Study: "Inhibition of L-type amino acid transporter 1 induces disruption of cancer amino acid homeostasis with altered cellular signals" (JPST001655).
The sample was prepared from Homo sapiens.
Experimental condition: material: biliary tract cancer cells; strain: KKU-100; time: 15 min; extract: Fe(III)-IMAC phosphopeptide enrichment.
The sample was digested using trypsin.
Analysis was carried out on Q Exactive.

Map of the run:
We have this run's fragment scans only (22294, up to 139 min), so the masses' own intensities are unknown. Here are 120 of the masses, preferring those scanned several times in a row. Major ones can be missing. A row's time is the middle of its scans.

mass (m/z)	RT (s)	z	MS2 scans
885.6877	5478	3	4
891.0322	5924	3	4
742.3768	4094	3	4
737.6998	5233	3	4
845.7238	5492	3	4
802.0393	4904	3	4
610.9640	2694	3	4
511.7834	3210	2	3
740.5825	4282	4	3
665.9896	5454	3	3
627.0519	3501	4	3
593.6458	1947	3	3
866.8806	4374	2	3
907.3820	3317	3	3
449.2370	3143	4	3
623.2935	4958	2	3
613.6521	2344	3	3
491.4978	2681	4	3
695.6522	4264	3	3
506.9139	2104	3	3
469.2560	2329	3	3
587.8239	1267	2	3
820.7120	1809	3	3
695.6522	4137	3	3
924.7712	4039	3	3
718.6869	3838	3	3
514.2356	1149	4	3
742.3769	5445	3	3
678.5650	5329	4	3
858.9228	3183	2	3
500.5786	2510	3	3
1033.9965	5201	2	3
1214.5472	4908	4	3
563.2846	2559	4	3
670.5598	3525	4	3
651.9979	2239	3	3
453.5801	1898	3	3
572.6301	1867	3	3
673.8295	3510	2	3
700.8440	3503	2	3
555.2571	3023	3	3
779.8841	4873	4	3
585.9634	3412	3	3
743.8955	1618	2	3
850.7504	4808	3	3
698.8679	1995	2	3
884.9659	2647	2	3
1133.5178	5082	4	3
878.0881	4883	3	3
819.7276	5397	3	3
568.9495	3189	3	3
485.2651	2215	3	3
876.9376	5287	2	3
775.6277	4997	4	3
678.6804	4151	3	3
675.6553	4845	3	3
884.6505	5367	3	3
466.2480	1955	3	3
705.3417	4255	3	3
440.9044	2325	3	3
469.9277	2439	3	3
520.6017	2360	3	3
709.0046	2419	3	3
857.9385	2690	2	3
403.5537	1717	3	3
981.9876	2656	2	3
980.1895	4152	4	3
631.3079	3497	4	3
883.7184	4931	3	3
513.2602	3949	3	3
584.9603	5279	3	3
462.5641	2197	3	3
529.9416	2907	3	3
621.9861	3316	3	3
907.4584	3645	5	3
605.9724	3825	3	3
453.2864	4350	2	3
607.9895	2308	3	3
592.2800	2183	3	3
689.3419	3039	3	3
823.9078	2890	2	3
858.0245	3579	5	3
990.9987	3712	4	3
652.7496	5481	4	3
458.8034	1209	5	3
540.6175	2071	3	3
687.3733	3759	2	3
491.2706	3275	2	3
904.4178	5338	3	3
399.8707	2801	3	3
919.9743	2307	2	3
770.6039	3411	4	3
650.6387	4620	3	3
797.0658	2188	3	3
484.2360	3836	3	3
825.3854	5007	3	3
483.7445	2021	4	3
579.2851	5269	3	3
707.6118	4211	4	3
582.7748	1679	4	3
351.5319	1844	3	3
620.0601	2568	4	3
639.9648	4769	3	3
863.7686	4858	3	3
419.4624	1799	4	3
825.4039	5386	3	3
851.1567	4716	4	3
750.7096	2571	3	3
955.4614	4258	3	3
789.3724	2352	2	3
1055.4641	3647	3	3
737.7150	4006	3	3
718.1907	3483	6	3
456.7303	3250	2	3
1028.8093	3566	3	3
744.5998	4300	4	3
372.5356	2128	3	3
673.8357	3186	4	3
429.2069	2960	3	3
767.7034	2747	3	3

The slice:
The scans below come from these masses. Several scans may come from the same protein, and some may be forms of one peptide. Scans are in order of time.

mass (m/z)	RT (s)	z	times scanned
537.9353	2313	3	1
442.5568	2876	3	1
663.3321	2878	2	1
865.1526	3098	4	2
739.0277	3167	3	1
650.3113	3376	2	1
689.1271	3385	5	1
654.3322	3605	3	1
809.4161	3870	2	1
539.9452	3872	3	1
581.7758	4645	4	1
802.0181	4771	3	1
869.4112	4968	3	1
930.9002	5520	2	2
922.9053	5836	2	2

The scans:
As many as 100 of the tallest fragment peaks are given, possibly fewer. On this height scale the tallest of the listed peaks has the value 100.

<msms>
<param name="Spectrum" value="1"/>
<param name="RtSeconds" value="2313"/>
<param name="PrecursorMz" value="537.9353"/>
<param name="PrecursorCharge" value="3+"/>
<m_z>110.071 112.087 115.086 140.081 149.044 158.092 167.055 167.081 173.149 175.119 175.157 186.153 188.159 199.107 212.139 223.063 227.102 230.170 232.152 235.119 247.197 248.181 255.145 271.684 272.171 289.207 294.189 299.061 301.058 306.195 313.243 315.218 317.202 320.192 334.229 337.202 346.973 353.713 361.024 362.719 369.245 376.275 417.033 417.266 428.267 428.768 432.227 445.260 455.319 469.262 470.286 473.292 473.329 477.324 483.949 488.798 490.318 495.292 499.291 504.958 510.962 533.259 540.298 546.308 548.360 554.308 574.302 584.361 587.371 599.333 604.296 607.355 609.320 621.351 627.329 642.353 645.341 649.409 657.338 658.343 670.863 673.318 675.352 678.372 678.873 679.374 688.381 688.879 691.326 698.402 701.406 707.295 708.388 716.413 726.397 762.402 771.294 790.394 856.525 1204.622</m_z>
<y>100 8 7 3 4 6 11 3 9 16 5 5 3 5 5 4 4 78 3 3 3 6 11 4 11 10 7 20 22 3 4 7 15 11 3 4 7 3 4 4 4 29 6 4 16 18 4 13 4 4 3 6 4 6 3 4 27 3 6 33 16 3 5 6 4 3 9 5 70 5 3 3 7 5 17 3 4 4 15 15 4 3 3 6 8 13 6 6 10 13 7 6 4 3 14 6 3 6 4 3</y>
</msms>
Ions assigned: {"110.071": "immonium H", "230.170": "tag ion", "587.371": "y3", "376.275": "y1", "490.318": "y2", "317.202": "b1", "691.326": "b5-H3PO4", "289.207": "a1", "294.189": "y3^2", "473.292": "y2-NH3", "790.394": "b6-H3PO4", "362.719": "y4^2", "533.259": "b3-H3PO4", "604.296": "b4-H3PO4", "771.294": "b5-H2O"}
Ranking:
#1 [+229.1629]-SM[+15.9949]S[+79.9663]ASVHPNK[+229.1629]: 0.75
#2 [+229.1629]-SM[+15.9949]SAS[+79.9663]VHPNK[+229.1629]: 0.20
Same sequence; the site is what is uncertain.
From: Serine/threonine-protein kinase MARK2 (MARK2, Q7KZI7)

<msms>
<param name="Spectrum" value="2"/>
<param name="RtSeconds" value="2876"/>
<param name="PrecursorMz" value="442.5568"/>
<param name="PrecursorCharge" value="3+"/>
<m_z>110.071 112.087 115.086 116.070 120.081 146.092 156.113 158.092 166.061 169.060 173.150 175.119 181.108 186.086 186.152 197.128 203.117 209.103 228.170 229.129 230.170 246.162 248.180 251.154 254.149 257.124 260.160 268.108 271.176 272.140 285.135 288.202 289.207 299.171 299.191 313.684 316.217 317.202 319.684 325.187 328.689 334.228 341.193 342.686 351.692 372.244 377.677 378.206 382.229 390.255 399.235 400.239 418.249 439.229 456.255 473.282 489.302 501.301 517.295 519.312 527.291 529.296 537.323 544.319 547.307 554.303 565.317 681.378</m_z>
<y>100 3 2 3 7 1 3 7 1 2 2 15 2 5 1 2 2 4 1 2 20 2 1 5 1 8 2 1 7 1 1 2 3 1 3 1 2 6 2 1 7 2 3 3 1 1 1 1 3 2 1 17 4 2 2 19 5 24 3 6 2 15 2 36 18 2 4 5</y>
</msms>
Ions assigned: {"110.071": "immonium H", "544.319": "y5", "230.170": "tag ion", "473.282": "y4", "547.307": "b3-H3PO4", "400.239": "b2-H3PO4", "175.119": "y1", "257.124": "int(AGQ)", "120.081": "immonium F", "271.176": "y2-NH3", "158.092": "y1-NH3", "317.202": "b1", "186.086": "int(GQ)", "681.378": "y6", "209.103": "int(HA)", "341.193": "y6^2", "289.207": "a1", "112.087": "immonium R-NH3", "342.686": "b4-H3PO4^2", "288.202": "y2", "181.108": "int(HA-CO)", "456.255": "y4-NH3", "527.291": "y5-NH3", "299.171": "int(GQL)", "378.206": "b5-H3PO4^2", "399.235": "y3-NH3", "285.135": "int(FH)"}
Ranking:
#1 [+229.1629]-ST[+79.9663]FHAGQLR: 0.90
#2 [+229.1629]-S[+79.9663]TFHAGQLR: 0.10
Same sequence; the site is what is uncertain.
From: Serine/threonine-protein kinase MARK2 (MARK2, Q7KZI7)

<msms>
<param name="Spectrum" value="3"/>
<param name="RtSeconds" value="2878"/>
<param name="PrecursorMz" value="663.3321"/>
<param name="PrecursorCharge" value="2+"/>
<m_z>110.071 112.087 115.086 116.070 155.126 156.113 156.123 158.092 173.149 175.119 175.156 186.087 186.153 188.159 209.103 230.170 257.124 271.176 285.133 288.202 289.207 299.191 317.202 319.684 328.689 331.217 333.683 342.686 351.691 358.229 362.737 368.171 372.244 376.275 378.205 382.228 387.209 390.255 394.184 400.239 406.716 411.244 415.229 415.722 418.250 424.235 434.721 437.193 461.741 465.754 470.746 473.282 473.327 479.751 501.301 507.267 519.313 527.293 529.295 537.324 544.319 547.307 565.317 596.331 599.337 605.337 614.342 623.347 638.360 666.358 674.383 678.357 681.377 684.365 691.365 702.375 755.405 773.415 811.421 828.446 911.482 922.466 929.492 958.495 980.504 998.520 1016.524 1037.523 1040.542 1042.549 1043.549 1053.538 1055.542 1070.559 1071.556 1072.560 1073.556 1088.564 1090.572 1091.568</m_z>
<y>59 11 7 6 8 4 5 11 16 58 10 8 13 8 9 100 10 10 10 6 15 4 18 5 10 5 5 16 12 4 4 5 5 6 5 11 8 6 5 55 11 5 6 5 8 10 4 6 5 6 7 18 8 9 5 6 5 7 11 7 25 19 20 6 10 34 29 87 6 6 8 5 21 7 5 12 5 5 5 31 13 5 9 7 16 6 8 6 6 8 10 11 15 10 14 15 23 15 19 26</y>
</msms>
The same neutral mass as scan 2, at another charge and at about the same time. Shared peaks include scan 2's b1, y1, y2, y4, y5 and y6.
Ions assigned: {"230.170": "tag ion", "110.071": "immonium H", "175.119": "y1", "400.239": "b2-H3PO4", "828.446": "y7", "614.342": "parent-H3PO4^2", "544.319": "y5", "681.377": "y6", "547.307": "b3-H3PO4", "317.202": "b1", "473.282": "y4", "342.686": "b4-H3PO4^2", "289.207": "a1", "911.482": "y8-H3PO4", "158.092": "y1-NH3", "406.716": "b6-H3PO4^2", "112.087": "immonium R-NH3", "271.176": "y2-NH3", "257.124": "int(AGQ)", "527.293": "y5-NH3", "684.365": "b4-H3PO4", "470.746": "b7-H3PO4^2", "288.202": "y2", "378.205": "b5-H3PO4^2", "394.184": "int(HAGQ)", "755.405": "b5-H3PO4", "811.421": "y7-NH3"}
Ranking:
#1 [+229.1629]-ST[+79.9663]FHAGQLR: 0.90
#2 [+229.1629]-S[+79.9663]TFHAGQLR: 0.10
Same sequence; the site is what is uncertain.
From: Serine/threonine-protein kinase MARK2 (MARK2, Q7KZI7)

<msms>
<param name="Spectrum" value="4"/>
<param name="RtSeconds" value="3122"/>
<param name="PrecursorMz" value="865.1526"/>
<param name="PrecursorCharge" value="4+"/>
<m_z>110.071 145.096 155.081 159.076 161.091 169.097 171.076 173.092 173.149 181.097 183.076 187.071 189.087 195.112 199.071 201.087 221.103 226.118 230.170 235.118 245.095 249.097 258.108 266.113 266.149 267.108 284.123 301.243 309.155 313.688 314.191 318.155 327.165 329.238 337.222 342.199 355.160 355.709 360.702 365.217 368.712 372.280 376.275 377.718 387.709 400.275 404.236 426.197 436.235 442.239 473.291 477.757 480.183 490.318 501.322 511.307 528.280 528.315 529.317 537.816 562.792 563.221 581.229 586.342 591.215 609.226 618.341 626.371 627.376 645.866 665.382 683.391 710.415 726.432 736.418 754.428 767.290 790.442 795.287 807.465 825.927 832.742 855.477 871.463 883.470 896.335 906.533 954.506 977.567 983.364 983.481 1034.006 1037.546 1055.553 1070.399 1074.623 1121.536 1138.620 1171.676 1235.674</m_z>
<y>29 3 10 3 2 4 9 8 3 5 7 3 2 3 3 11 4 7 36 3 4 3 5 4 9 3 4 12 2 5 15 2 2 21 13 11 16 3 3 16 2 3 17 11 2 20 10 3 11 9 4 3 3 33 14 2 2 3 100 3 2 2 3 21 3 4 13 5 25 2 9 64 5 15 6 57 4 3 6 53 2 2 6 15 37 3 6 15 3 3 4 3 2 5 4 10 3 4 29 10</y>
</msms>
Ions assigned: {"529.317": "b3", "683.391": "b5", "754.428": "b6", "807.465": "y5-CH4SO", "883.470": "b7", "230.170": "tag ion", "490.318": "y2", "110.071": "immonium H", "1171.676": "y9-CH4SO", "627.376": "y3", "586.342": "y9-CH4SO^2", "329.238": "b1", "400.275": "b2", "376.275": "y1", "365.217": "int(PPAV)", "355.160": "int(AEPG)", "726.432": "a6", "871.463": "y5", "954.506": "b8", "314.191": "y3^2", "501.322": "a3", "618.341": "y9^2", "301.243": "a1", "201.087": "int(AE)", "436.235": "y5^2", "1074.623": "y8-CH4SO", "404.236": "y5-CH4SO^2", "1235.674": "y9", "155.081": "int(PG)", "171.076": "int(ST-H2O)", "266.149": "int(PPA)", "665.382": "b5-H2O", "173.092": "int(AT)", "226.118": "int(PGA)", "183.076": "int(AE-H2O)", "736.418": "b6-H2O", "855.477": "a7", "906.533": "y6-CH4SO", "626.371": "b4", "1055.553": "b9", "710.415": "y4-CH4SO", "258.108": "int(GAE)", "169.097": "int(PA)", "266.113": "int(EPG-H2O)", "284.123": "int(EPG)", "245.095": "int(PM[+15.9949])", "1138.620": "y8", "473.291": "y2-NH3", "235.118": "int(HP)", "355.709": "y4-CH4SO^2", "426.197": "int(PGAEA)", "145.096": "int(AT-CO)", "372.280": "a2", "159.076": "int(TG)", "195.112": "int(PP)", "977.567": "y7-CH4SO", "249.097": "int(EH-H2O)", "267.108": "int(EH)", "187.071": "int(GE)", "511.307": "b3-H2O", "189.087": "int(ST)", "1037.546": "b9-H2O", "387.709": "y4^2", "161.091": "int(ST-CO)"}
Ranking:
#1 [+229.1629]-VAEPGAEATS[+79.9663]STGEESGSEHPPAVPM[+15.9949]HNK[+229.1629]: 0.35
#2 [+229.1629]-VAEPGAEATSS[+79.9663]TGEESGSEHPPAVPM[+15.9949]HNK[+229.1629]: 0.20
#3 [+229.1629]-VAEPGAEATSSTGEES[+79.9663]GSEHPPAVPM[+15.9949]HNK[+229.1629]: 0.15
#4 [+229.1629]-VAEPGAEATSSTGEESGS[+79.9663]EHPPAVPM[+15.9949]HNK[+229.1629]: 0.15
Same sequence; the site is what is uncertain.
From: Ribosomal RNA processing protein 1 homolog B (RRP1B, Q14684)

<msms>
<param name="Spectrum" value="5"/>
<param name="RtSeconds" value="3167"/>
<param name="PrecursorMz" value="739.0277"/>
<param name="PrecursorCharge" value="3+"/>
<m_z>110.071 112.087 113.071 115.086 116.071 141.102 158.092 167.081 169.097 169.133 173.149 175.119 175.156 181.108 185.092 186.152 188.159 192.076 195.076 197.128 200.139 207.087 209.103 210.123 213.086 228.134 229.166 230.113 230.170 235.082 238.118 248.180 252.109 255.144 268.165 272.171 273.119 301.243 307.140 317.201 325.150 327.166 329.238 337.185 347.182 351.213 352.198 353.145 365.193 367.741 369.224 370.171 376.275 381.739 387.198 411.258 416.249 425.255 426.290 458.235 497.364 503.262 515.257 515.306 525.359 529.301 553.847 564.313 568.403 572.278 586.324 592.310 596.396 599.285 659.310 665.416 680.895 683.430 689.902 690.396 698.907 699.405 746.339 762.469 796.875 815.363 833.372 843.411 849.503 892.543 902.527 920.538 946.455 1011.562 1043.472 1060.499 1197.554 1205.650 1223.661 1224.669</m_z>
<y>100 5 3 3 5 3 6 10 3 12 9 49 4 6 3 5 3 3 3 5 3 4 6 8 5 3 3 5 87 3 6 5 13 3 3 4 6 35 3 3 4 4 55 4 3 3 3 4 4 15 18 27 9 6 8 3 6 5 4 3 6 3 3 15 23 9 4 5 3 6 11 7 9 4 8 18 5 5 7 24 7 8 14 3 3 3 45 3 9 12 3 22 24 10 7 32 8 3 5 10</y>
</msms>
Ions assigned: {"110.071": "immonium H", "230.170": "tag ion", "329.238": "b1", "175.119": "y1", "833.372": "y9", "301.243": "a1", "1060.499": "y11", "370.171": "y3-NH3", "946.455": "y10", "525.359": "b3", "920.538": "b8-H3PO4", "665.416": "b5-H3PO4", "746.339": "y8", "252.109": "int(HN)", "169.133": "int(PV-CO)", "586.324": "b10-H3PO4^2", "167.081": "int(PS-H2O)", "596.396": "b4", "529.301": "b9-H3PO4^2", "849.503": "b7-H3PO4", "659.310": "y7", "387.198": "y3", "1197.554": "y12", "1043.472": "y11-NH3", "497.364": "a3", "158.092": "y1-NH3", "209.103": "int(AH)", "181.108": "int(AH-CO)", "273.119": "y2-NH3", "572.278": "y6", "112.087": "immonium R-NH3", "197.128": "int(PV)", "213.086": "int(PD)", "426.290": "b2", "365.193": "int(HNI)", "599.285": "y12^2", "458.235": "y4", "200.139": "int(NI-CO)", "815.363": "y9-H2O", "169.097": "int(AP)", "268.165": "int(PVA)", "141.102": "int(AP-CO)", "568.403": "a4", "185.092": "int(PS)", "762.469": "b6-H3PO4", "796.875": "y17-H3PO4^2", "228.134": "int(NI)", "515.257": "y5"}
Ranking:
#1 [+229.1629]-VPVAS[+79.9663]PSAHNISSSGGAPDR: 0.70
#2 [+229.1629]-VPVASPS[+79.9663]AHNISSSGGAPDR: 0.30
Same sequence; the site is what is uncertain.
From: Serine/threonine-protein kinase MARK2 (MARK2, Q7KZI7)

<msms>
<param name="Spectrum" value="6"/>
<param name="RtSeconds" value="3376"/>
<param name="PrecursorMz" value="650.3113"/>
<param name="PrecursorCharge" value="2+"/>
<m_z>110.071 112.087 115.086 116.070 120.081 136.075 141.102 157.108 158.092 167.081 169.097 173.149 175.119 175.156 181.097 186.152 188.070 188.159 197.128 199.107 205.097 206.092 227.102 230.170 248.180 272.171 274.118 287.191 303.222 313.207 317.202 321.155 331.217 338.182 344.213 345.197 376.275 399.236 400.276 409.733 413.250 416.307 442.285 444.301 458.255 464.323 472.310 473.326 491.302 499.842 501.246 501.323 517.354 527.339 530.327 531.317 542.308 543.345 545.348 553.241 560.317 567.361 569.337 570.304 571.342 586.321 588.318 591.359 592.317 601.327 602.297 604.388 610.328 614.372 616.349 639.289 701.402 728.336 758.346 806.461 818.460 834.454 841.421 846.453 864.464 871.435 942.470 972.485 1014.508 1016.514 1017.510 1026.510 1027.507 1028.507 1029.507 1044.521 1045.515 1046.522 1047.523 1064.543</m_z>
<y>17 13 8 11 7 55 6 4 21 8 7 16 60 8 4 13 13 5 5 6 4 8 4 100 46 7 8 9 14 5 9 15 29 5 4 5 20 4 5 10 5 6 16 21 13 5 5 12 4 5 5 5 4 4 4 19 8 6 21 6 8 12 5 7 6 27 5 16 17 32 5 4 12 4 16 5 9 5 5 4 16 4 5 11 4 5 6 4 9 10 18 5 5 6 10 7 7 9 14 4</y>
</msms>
Ions assigned: {"230.170": "tag ion", "175.119": "y1", "136.075": "immonium Y", "601.327": "parent-H3PO4^2", "331.217": "b1", "158.092": "y1-NH3", "545.348": "b3", "444.301": "b2", "321.155": "y2-NH3", "303.222": "a1", "112.087": "immonium R-NH3", "701.402": "b5-H3PO4", "416.307": "a2", "501.246": "y3", "758.346": "y6-H3PO4", "871.435": "y7-H3PO4", "338.182": "y2", "614.372": "b4-H2O", "517.354": "a3", "157.108": "y1-H2O", "527.339": "b3-H2O", "864.464": "b6-H3PO4"}
Ranking:
#1 [+229.1629]-TITSS[+79.9663]YYR: 0.45
#2 [+229.1629]-TITS[+79.9663]SYYR: 0.45
#3 [+229.1629]-TIT[+79.9663]SSYYR: 0.05
Same sequence; the site is what is uncertain.
From: Ras-related protein Rab-1A (RAB1A, P62820) (or a close relative)

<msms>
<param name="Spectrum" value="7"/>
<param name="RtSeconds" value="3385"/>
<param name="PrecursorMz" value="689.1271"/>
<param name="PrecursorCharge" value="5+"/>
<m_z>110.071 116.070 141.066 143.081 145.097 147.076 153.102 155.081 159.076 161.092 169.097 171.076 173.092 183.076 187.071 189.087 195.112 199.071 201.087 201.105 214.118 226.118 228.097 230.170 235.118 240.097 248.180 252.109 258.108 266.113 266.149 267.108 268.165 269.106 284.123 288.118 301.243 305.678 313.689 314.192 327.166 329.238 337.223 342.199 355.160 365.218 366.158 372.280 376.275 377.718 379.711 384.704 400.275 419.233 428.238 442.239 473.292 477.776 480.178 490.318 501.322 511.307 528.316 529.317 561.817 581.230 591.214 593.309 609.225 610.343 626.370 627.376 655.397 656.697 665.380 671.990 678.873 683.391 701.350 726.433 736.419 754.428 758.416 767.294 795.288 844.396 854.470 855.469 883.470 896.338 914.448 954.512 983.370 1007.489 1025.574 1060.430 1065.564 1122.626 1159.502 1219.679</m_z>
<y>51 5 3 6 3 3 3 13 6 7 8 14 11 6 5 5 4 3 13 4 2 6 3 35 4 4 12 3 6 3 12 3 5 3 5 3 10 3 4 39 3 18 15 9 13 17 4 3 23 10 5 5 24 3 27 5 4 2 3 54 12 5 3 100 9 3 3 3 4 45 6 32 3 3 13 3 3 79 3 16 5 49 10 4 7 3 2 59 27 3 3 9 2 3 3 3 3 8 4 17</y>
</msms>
Ions assigned: {"529.317": "b3", "683.391": "b5", "855.469": "y5", "490.318": "y2", "110.071": "immonium H", "754.428": "b6", "610.343": "y9^2", "314.192": "y3^2", "230.170": "tag ion", "627.376": "y3", "428.238": "y5^2", "883.470": "b7", "400.275": "b2", "376.275": "y1", "329.238": "b1", "365.218": "int(PPAV)", "1219.679": "y9", "726.433": "a6", "171.076": "int(TS-H2O)", "665.380": "b5-H2O", "355.160": "int(AEPG)", "201.087": "int(AE)", "155.081": "int(PG)", "266.149": "int(PPA)", "501.322": "a3", "173.092": "int(AT)", "758.416": "y4", "301.243": "a1", "954.512": "b8", "561.817": "y8^2", "169.097": "int(PA)", "1122.626": "y8", "161.092": "int(TS-CO)", "226.118": "int(PGA)", "258.108": "int(GAE)", "159.076": "int(TG)", "183.076": "int(AE-H2O)", "626.370": "b4", "284.123": "int(EPG)", "187.071": "int(GE)", "189.087": "int(TS)", "379.711": "y4^2", "736.419": "b6-H2O", "511.307": "b3-H2O", "268.165": "int(PAV)", "473.292": "y2-NH3", "195.112": "int(PP)", "240.097": "int(GAE-H2O)", "366.158": "int(PMH)", "235.118": "int(HP)", "593.309": "int(PPAVPM)", "655.397": "a5", "1007.489": "y17-H3PO4^2", "914.448": "y15-H3PO4^2", "252.109": "int(HN)", "266.113": "int(EPG-H2O)", "678.873": "y10^2", "1025.574": "y7", "372.280": "a2", "145.097": "int(AT-CO)", "267.108": "int(EH)", "269.106": "int(MH)", "288.118": "int(TGE)", "305.678": "y3-NH3^2", "141.066": "int(TG-H2O)", "477.776": "y6^2"}
Ranking:
#1 [+229.1629]-VAEPGAEATSSTGEES[+79.9663]GSEHPPAVPMHNK[+229.1629]: 0.45
#2 [+229.1629]-VAEPGAEATSSTGEESGS[+79.9663]EHPPAVPMHNK[+229.1629]: 0.30
#3 [+229.1629]-VAEPGAEATS[+79.9663]STGEESGSEHPPAVPMHNK[+229.1629]: 0.05
#4 [+229.1629]-VAEPGAEAT[+79.9663]SSTGEESGSEHPPAVPMHNK[+229.1629]: 0.05
Same sequence; the site is what is uncertain.
From: Ribosomal RNA processing protein 1 homolog B (RRP1B, Q14684)

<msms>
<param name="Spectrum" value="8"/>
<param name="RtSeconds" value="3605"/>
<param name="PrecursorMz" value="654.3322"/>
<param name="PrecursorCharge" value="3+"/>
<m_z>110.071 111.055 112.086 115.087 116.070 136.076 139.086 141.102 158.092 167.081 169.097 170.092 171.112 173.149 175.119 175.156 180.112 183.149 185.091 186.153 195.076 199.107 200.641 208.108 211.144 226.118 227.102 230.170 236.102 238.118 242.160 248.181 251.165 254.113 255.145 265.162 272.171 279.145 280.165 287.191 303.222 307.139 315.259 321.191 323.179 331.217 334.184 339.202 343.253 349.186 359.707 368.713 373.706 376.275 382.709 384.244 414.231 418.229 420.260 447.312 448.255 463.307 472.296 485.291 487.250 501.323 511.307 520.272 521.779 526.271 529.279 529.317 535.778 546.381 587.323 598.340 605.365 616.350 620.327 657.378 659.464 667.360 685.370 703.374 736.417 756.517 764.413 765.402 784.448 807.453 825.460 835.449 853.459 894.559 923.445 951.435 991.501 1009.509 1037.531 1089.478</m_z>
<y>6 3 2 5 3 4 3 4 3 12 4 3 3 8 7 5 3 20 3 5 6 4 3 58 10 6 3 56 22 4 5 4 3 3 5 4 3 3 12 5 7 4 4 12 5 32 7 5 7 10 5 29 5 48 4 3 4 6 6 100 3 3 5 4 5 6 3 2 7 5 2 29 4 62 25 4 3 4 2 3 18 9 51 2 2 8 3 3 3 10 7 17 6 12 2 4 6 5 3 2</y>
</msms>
Ions assigned: {"447.312": "y2", "546.381": "y3", "230.170": "tag ion", "685.370": "b5-H3PO4", "376.275": "y1", "331.217": "b1", "529.317": "b3", "659.464": "y4", "756.517": "y5", "303.222": "a1", "501.323": "a3", "853.459": "b7-H3PO4", "616.350": "b4", "598.340": "b4-H2O", "951.435": "b7", "511.307": "b3-H2O", "923.445": "a7"}
Ranking:
#1 [+229.1629]-TPTSS[+79.9663]PASS[+79.9663]PLVAK[+229.1629]: 0.70
#2 [+229.1629]-TPTSS[+79.9663]PAS[+79.9663]SPLVAK[+229.1629]: 0.25
Same sequence; the site is what is uncertain.
From: Ribosomal RNA processing protein 1 homolog B (RRP1B, Q14684)

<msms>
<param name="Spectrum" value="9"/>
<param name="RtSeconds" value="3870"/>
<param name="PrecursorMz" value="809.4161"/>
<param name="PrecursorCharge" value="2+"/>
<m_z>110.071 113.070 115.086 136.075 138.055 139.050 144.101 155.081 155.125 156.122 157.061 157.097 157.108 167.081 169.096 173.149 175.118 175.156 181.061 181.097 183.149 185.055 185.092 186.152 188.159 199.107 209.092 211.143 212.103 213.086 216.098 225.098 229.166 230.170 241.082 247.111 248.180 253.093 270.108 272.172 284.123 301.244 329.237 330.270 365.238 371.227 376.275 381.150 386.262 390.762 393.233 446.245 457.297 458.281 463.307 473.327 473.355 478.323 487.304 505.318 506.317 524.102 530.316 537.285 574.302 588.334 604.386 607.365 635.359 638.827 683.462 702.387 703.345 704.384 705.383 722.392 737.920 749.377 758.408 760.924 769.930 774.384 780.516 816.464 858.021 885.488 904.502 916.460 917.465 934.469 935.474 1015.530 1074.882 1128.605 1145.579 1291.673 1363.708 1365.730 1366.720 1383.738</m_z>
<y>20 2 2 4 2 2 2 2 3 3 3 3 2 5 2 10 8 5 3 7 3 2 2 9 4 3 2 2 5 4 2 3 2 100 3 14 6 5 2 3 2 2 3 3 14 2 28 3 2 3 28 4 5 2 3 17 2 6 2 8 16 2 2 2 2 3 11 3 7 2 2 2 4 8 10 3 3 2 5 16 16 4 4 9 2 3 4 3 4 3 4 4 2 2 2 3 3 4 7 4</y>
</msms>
Ions assigned: {"230.170": "tag ion", "393.233": "b1", "376.275": "y1", "506.317": "b2", "365.238": "a1", "604.386": "y3", "816.464": "y5", "704.384": "b4-H3PO4", "505.318": "y2", "635.359": "b3", "478.323": "a2", "136.075": "immonium Y", "1015.530": "b7-H3PO4", "916.460": "b6-H3PO4", "607.365": "a3", "885.488": "y6-H3PO4", "487.304": "y2-H2O", "702.387": "y4-NH3"}
Ranking:
#1 [+229.1629]-YIES[+79.9663]PDVEK[+229.1629]: 0.99
From: Transcription initiation factor TFIID subunit 7 (TAF7, Q15545)

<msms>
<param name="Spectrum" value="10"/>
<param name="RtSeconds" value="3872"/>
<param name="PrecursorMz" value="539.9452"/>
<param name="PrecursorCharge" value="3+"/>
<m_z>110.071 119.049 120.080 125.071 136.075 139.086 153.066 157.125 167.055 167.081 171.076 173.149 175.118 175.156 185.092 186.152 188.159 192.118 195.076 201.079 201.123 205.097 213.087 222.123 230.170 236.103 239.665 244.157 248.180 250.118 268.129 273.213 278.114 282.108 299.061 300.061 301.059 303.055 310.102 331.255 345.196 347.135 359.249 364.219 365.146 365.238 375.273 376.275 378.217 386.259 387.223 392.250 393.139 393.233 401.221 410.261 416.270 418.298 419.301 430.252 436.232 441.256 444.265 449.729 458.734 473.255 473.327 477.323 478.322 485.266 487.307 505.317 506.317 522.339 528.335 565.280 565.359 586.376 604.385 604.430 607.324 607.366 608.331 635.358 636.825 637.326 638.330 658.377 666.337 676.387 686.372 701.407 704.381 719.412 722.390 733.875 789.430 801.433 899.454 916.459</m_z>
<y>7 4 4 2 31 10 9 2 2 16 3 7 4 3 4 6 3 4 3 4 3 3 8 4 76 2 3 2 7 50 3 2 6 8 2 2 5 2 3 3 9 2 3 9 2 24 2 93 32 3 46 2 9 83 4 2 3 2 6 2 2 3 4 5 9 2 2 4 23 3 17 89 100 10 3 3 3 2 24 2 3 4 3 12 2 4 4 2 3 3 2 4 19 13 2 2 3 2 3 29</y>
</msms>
Same neutral mass as scan 9, in a different charge state and at about the same time. Shared peaks include that scan's b1, b2, b3, y1, y2 and y3.
Ions assigned: {"506.317": "b2", "376.275": "y1", "505.317": "y2", "393.233": "b1", "230.170": "tag ion", "136.075": "immonium Y", "916.459": "b6-H3PO4", "365.238": "a1", "604.385": "y3", "478.322": "a2", "704.381": "b4-H3PO4", "487.307": "y2-H2O", "719.412": "y4", "635.358": "b3", "213.087": "int(PD)", "607.366": "a3", "701.407": "y4-H2O", "185.092": "int(PD-CO)", "359.249": "y1-NH3", "586.376": "y3-H2O", "244.157": "y2-H2O^2", "801.433": "b5-H3PO4"}
Ranking:
#1 [+229.1629]-YIES[+79.9663]PDVEK[+229.1629]: 0.99
From: Transcription initiation factor TFIID subunit 7 (TAF7, Q15545)

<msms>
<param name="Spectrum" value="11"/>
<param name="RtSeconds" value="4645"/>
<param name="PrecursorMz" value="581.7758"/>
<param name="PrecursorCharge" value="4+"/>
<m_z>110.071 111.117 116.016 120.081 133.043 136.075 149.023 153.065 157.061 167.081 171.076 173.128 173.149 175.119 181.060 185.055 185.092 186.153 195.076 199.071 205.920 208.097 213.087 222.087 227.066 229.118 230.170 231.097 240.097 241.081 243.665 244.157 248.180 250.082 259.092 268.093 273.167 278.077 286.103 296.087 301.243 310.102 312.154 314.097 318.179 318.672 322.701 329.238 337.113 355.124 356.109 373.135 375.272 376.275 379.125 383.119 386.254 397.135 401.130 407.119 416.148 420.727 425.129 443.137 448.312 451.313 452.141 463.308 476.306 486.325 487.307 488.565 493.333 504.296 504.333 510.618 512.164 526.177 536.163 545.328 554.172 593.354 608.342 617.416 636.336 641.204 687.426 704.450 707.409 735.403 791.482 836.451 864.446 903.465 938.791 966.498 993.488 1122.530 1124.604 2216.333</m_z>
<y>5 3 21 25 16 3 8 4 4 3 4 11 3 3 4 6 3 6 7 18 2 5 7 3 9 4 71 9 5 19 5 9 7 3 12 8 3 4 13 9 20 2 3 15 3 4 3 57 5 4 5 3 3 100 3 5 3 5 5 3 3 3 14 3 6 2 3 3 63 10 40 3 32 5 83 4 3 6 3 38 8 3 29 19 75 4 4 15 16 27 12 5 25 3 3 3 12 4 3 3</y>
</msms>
Ions assigned: {"376.275": "y1", "504.333": "y2", "636.336": "b3", "230.170": "tag ion", "476.306": "b2", "329.238": "b1", "487.307": "y2-NH3", "608.342": "a3", "735.403": "b4", "120.081": "immonium F", "864.446": "b5", "301.243": "a1", "241.081": "int(EE-H2O)", "617.416": "y3", "707.409": "a4", "133.043": "immonium C(cam)", "704.450": "y4", "993.488": "b6", "259.092": "int(EE)", "791.482": "y5", "486.325": "y2-H2O", "231.097": "int(EE-CO)", "244.157": "y2-NH3^2", "448.312": "a2", "836.451": "a5", "229.118": "int(VE)", "1122.530": "b7", "687.426": "y4-NH3"}
Ranking:
#1 [+229.1629]-VFC[+57.0215]VEEEDS[+79.9663]ESSLQK[+229.1629]: 0.98
From: Ribosomal RNA processing protein 1 homolog B (RRP1B, Q14684)

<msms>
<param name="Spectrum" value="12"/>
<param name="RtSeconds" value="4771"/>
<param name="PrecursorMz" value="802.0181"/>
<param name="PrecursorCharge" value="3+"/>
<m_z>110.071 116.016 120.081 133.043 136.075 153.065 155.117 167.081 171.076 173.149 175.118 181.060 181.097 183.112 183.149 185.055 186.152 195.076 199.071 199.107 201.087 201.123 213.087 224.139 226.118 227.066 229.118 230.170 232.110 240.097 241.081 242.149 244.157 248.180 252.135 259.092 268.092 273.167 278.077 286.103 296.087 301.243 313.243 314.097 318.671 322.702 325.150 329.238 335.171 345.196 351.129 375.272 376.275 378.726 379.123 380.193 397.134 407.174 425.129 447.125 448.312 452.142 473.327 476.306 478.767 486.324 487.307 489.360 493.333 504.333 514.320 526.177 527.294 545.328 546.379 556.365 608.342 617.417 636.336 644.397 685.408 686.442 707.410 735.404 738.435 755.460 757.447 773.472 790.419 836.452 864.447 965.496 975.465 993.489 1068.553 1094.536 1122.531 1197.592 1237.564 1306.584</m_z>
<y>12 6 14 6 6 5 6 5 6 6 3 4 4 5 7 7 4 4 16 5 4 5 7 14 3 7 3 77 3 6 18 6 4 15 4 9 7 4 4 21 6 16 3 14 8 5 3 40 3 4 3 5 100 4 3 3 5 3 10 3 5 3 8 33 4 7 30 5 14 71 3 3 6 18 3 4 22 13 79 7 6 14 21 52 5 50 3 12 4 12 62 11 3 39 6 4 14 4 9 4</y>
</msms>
Against scan 11, this peptide measures about 79.96 Da heavier. Recurring here: scan 11's b3, b4, b5, b6, b7, y1, y2 and y3.
Ions assigned: {"376.275": "y1", "636.336": "b3", "230.170": "tag ion", "504.333": "y2", "864.447": "b5", "735.404": "b4", "329.238": "b1", "993.489": "b6", "476.306": "b2", "487.307": "y2-NH3", "608.342": "a3", "707.410": "a4", "241.081": "int(EE-H2O)", "301.243": "a1", "686.442": "y4-H3PO4", "1122.531": "b7", "120.081": "immonium F", "617.417": "y3", "773.472": "y5-H3PO4", "836.452": "a5", "965.496": "a6", "259.092": "int(EE)", "1237.564": "b8", "486.324": "y2-H2O", "242.149": "int(LQ)", "133.043": "immonium C(cam)", "448.312": "a2", "201.123": "int(VE-CO)", "1306.584": "b9-H3PO4", "1094.536": "a7", "244.157": "y2-NH3^2", "407.174": "int(FC[+57.0215]V)", "229.118": "int(VE)"}
Ranking:
#1 [+229.1629]-VFC[+57.0215]VEEEDS[+79.9663]ESS[+79.9663]LQK[+229.1629]: 0.80
#2 [+229.1629]-VFC[+57.0215]VEEEDS[+79.9663]ES[+79.9663]SLQK[+229.1629]: 0.15
Same sequence; the site is what is uncertain.
From: Ribosomal RNA processing protein 1 homolog B (RRP1B, Q14684)

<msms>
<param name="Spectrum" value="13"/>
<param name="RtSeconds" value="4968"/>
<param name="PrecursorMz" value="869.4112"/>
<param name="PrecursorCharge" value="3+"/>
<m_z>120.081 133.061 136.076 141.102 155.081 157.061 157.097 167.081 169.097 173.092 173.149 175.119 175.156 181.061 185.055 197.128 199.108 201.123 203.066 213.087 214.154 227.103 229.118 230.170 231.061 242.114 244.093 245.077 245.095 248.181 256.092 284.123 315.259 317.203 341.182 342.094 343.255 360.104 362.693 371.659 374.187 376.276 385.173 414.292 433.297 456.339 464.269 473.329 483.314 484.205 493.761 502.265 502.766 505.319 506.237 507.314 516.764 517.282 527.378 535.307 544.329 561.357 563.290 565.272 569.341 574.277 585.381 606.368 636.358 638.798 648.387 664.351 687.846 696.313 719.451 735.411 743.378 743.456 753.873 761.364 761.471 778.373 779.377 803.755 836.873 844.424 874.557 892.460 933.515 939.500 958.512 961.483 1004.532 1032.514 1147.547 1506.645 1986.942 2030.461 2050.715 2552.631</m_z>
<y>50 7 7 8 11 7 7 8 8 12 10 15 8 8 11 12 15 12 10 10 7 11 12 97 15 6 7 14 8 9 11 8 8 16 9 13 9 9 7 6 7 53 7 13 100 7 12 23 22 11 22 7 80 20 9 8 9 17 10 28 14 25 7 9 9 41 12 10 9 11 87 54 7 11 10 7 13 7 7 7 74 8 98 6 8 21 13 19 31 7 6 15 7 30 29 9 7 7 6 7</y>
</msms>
Ions assigned: {"433.297": "y2", "779.377": "b5", "230.170": "tag ion", "648.387": "y4", "761.471": "y5", "664.351": "b4", "376.276": "y1", "120.081": "immonium F", "1032.514": "b8-H3PO4", "1147.547": "b9-H3PO4", "535.307": "b3", "561.357": "y3", "892.460": "b6", "317.203": "b1", "961.483": "b7-H3PO4", "231.061": "int(DD)", "245.077": "int(ED)", "544.329": "y3-NH3", "874.557": "y6", "342.094": "int(DED-H2O)", "464.269": "b2", "229.118": "int(DI)", "201.123": "int(LS)", "203.066": "int(DD-CO)", "360.104": "int(DED)", "636.358": "a4", "1506.645": "b12-H3PO4", "507.314": "a3", "743.456": "y5-H2O", "761.364": "b5-H2O", "244.093": "int(DQ)"}
Ranking:
#1 [+229.1629]-SFAEDIS[+79.9663]ADEDDQILSQGK[+229.1629]: 0.99
From: Ribosomal RNA processing protein 1 homolog B (RRP1B, Q14684)

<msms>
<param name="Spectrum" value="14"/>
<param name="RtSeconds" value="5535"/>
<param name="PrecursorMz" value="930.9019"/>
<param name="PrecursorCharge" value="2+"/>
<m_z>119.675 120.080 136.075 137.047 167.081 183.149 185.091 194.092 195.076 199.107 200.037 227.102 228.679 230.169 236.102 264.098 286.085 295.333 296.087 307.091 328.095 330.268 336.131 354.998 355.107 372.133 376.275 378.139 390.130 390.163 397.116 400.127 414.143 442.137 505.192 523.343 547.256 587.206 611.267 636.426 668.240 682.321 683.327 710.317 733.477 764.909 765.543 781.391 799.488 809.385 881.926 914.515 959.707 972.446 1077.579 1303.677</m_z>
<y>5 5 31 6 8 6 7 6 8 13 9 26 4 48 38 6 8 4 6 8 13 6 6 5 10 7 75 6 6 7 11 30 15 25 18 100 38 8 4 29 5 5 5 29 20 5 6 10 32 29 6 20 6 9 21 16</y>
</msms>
Ions assigned: {"523.343": "y2", "376.275": "y1", "230.169": "tag ion", "799.488": "y4", "136.075": "immonium Y", "636.426": "y3", "1077.579": "y6", "914.515": "y5", "505.192": "int(PEYD)", "1303.677": "y8", "390.163": "int(PEY)", "120.080": "immonium F"}
Ranking:
#1 [+42.0106]-SS[+79.9663]M[+15.9949]NPEYDYLFK[+229.1629]: 0.55
#2 [+42.0106]-S[+79.9663]SM[+15.9949]NPEYDYLFK[+229.1629]: 0.45
Same sequence; the site is what is uncertain.
From: Ras-related protein Rab-1A (RAB1A, P62820)

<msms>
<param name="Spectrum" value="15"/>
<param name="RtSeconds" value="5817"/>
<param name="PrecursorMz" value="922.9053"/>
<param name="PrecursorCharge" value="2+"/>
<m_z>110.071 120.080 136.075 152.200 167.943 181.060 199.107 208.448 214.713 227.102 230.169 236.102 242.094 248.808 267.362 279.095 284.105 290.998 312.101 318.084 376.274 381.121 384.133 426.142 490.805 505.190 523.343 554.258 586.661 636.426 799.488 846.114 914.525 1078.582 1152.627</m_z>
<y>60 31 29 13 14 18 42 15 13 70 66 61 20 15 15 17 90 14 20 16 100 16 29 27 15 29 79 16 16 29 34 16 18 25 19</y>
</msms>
Ions assigned: {"376.274": "y1", "523.343": "y2", "230.169": "tag ion", "799.488": "y4", "120.080": "immonium F", "636.426": "y3", "505.190": "int(PEYD)", "136.075": "immonium Y"}
Ranking:
#1 [+42.0106]-S[+79.9663]SMNPEYDYLFK[+229.1629]: 0.45
#2 [+42.0106]-SS[+79.9663]MNPEYDYLFK[+229.1629]: 0.25
#3 [+42.0106]-SSMNPEY[+79.9663]DYLFK[+229.1629]: 0.20
Same sequence; the site is what is uncertain.
From: Ras-related protein Rab-1A (RAB1A, P62820)

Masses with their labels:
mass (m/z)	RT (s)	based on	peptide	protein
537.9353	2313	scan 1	[+229.1629]-SM[+15.9949]S[+79.9663]ASVHPNK[+229.1629] (site uncertain)	MARK2
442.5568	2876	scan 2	[+229.1629]-ST[+79.9663]FHAGQLR (site uncertain)	MARK2
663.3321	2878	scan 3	[+229.1629]-ST[+79.9663]FHAGQLR (site uncertain)	MARK2
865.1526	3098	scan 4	[+229.1629]-VAEPGAEATS[+79.9663]STGEESGSEHPPAVPM[+15.9949]HNK[+229.1629] (site uncertain)	RRP1B
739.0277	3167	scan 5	[+229.1629]-VPVAS[+79.9663]PSAHNISSSGGAPDR (site uncertain)	MARK2
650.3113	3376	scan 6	[+229.1629]-TITSS[+79.9663]YYR (site uncertain)	RAB1A (or a close relative)
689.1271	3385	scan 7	[+229.1629]-VAEPGAEATSSTGEES[+79.9663]GSEHPPAVPMHNK[+229.1629] (site uncertain)	RRP1B
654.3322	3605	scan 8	[+229.1629]-TPTSS[+79.9663]PASS[+79.9663]PLVAK[+229.1629] (site uncertain)	RRP1B
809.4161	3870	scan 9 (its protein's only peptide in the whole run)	[+229.1629]-YIES[+79.9663]PDVEK[+229.1629]	TAF7 (rests on one peptide)
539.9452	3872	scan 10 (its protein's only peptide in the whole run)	[+229.1629]-YIES[+79.9663]PDVEK[+229.1629]	TAF7 (rests on one peptide)
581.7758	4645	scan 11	[+229.1629]-VFC[+57.0215]VEEEDS[+79.9663]ESSLQK[+229.1629]	RRP1B
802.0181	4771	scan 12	[+229.1629]-VFC[+57.0215]VEEEDS[+79.9663]ESS[+79.9663]LQK[+229.1629] (site uncertain)	RRP1B
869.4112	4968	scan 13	[+229.1629]-SFAEDIS[+79.9663]ADEDDQILSQGK[+229.1629]	RRP1B
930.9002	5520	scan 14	[+42.0106]-SS[+79.9663]M[+15.9949]NPEYDYLFK[+229.1629] (site uncertain)	RAB1A
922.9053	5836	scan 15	[+42.0106]-S[+79.9663]SMNPEYDYLFK[+229.1629] (site uncertain)	RAB1A

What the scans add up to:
- Scans 1, 2, 3 and 5: 3 peptides of Serine/threonine-protein kinase MARK2 (MARK2, Q7KZI7). These scans cover residues 533-542, 565-584 and 595-603 of its 788 residues.
- Scans 4, 7, 8, 11, 12 and 13: 4 peptides of Ribosomal RNA processing protein 1 homolog B (RRP1B, Q14684). These scans cover residues 344-362, 384-398, 443-471 and 728-741 of its 758 residues.
- Scans 6, 14 and 15: 2 peptides of Ras-related protein Rab-1A (RAB1A, P62820). These scans cover residues 2-13 and 75-82 of its 205 residues. 1 of the peptides could also come from a close relative.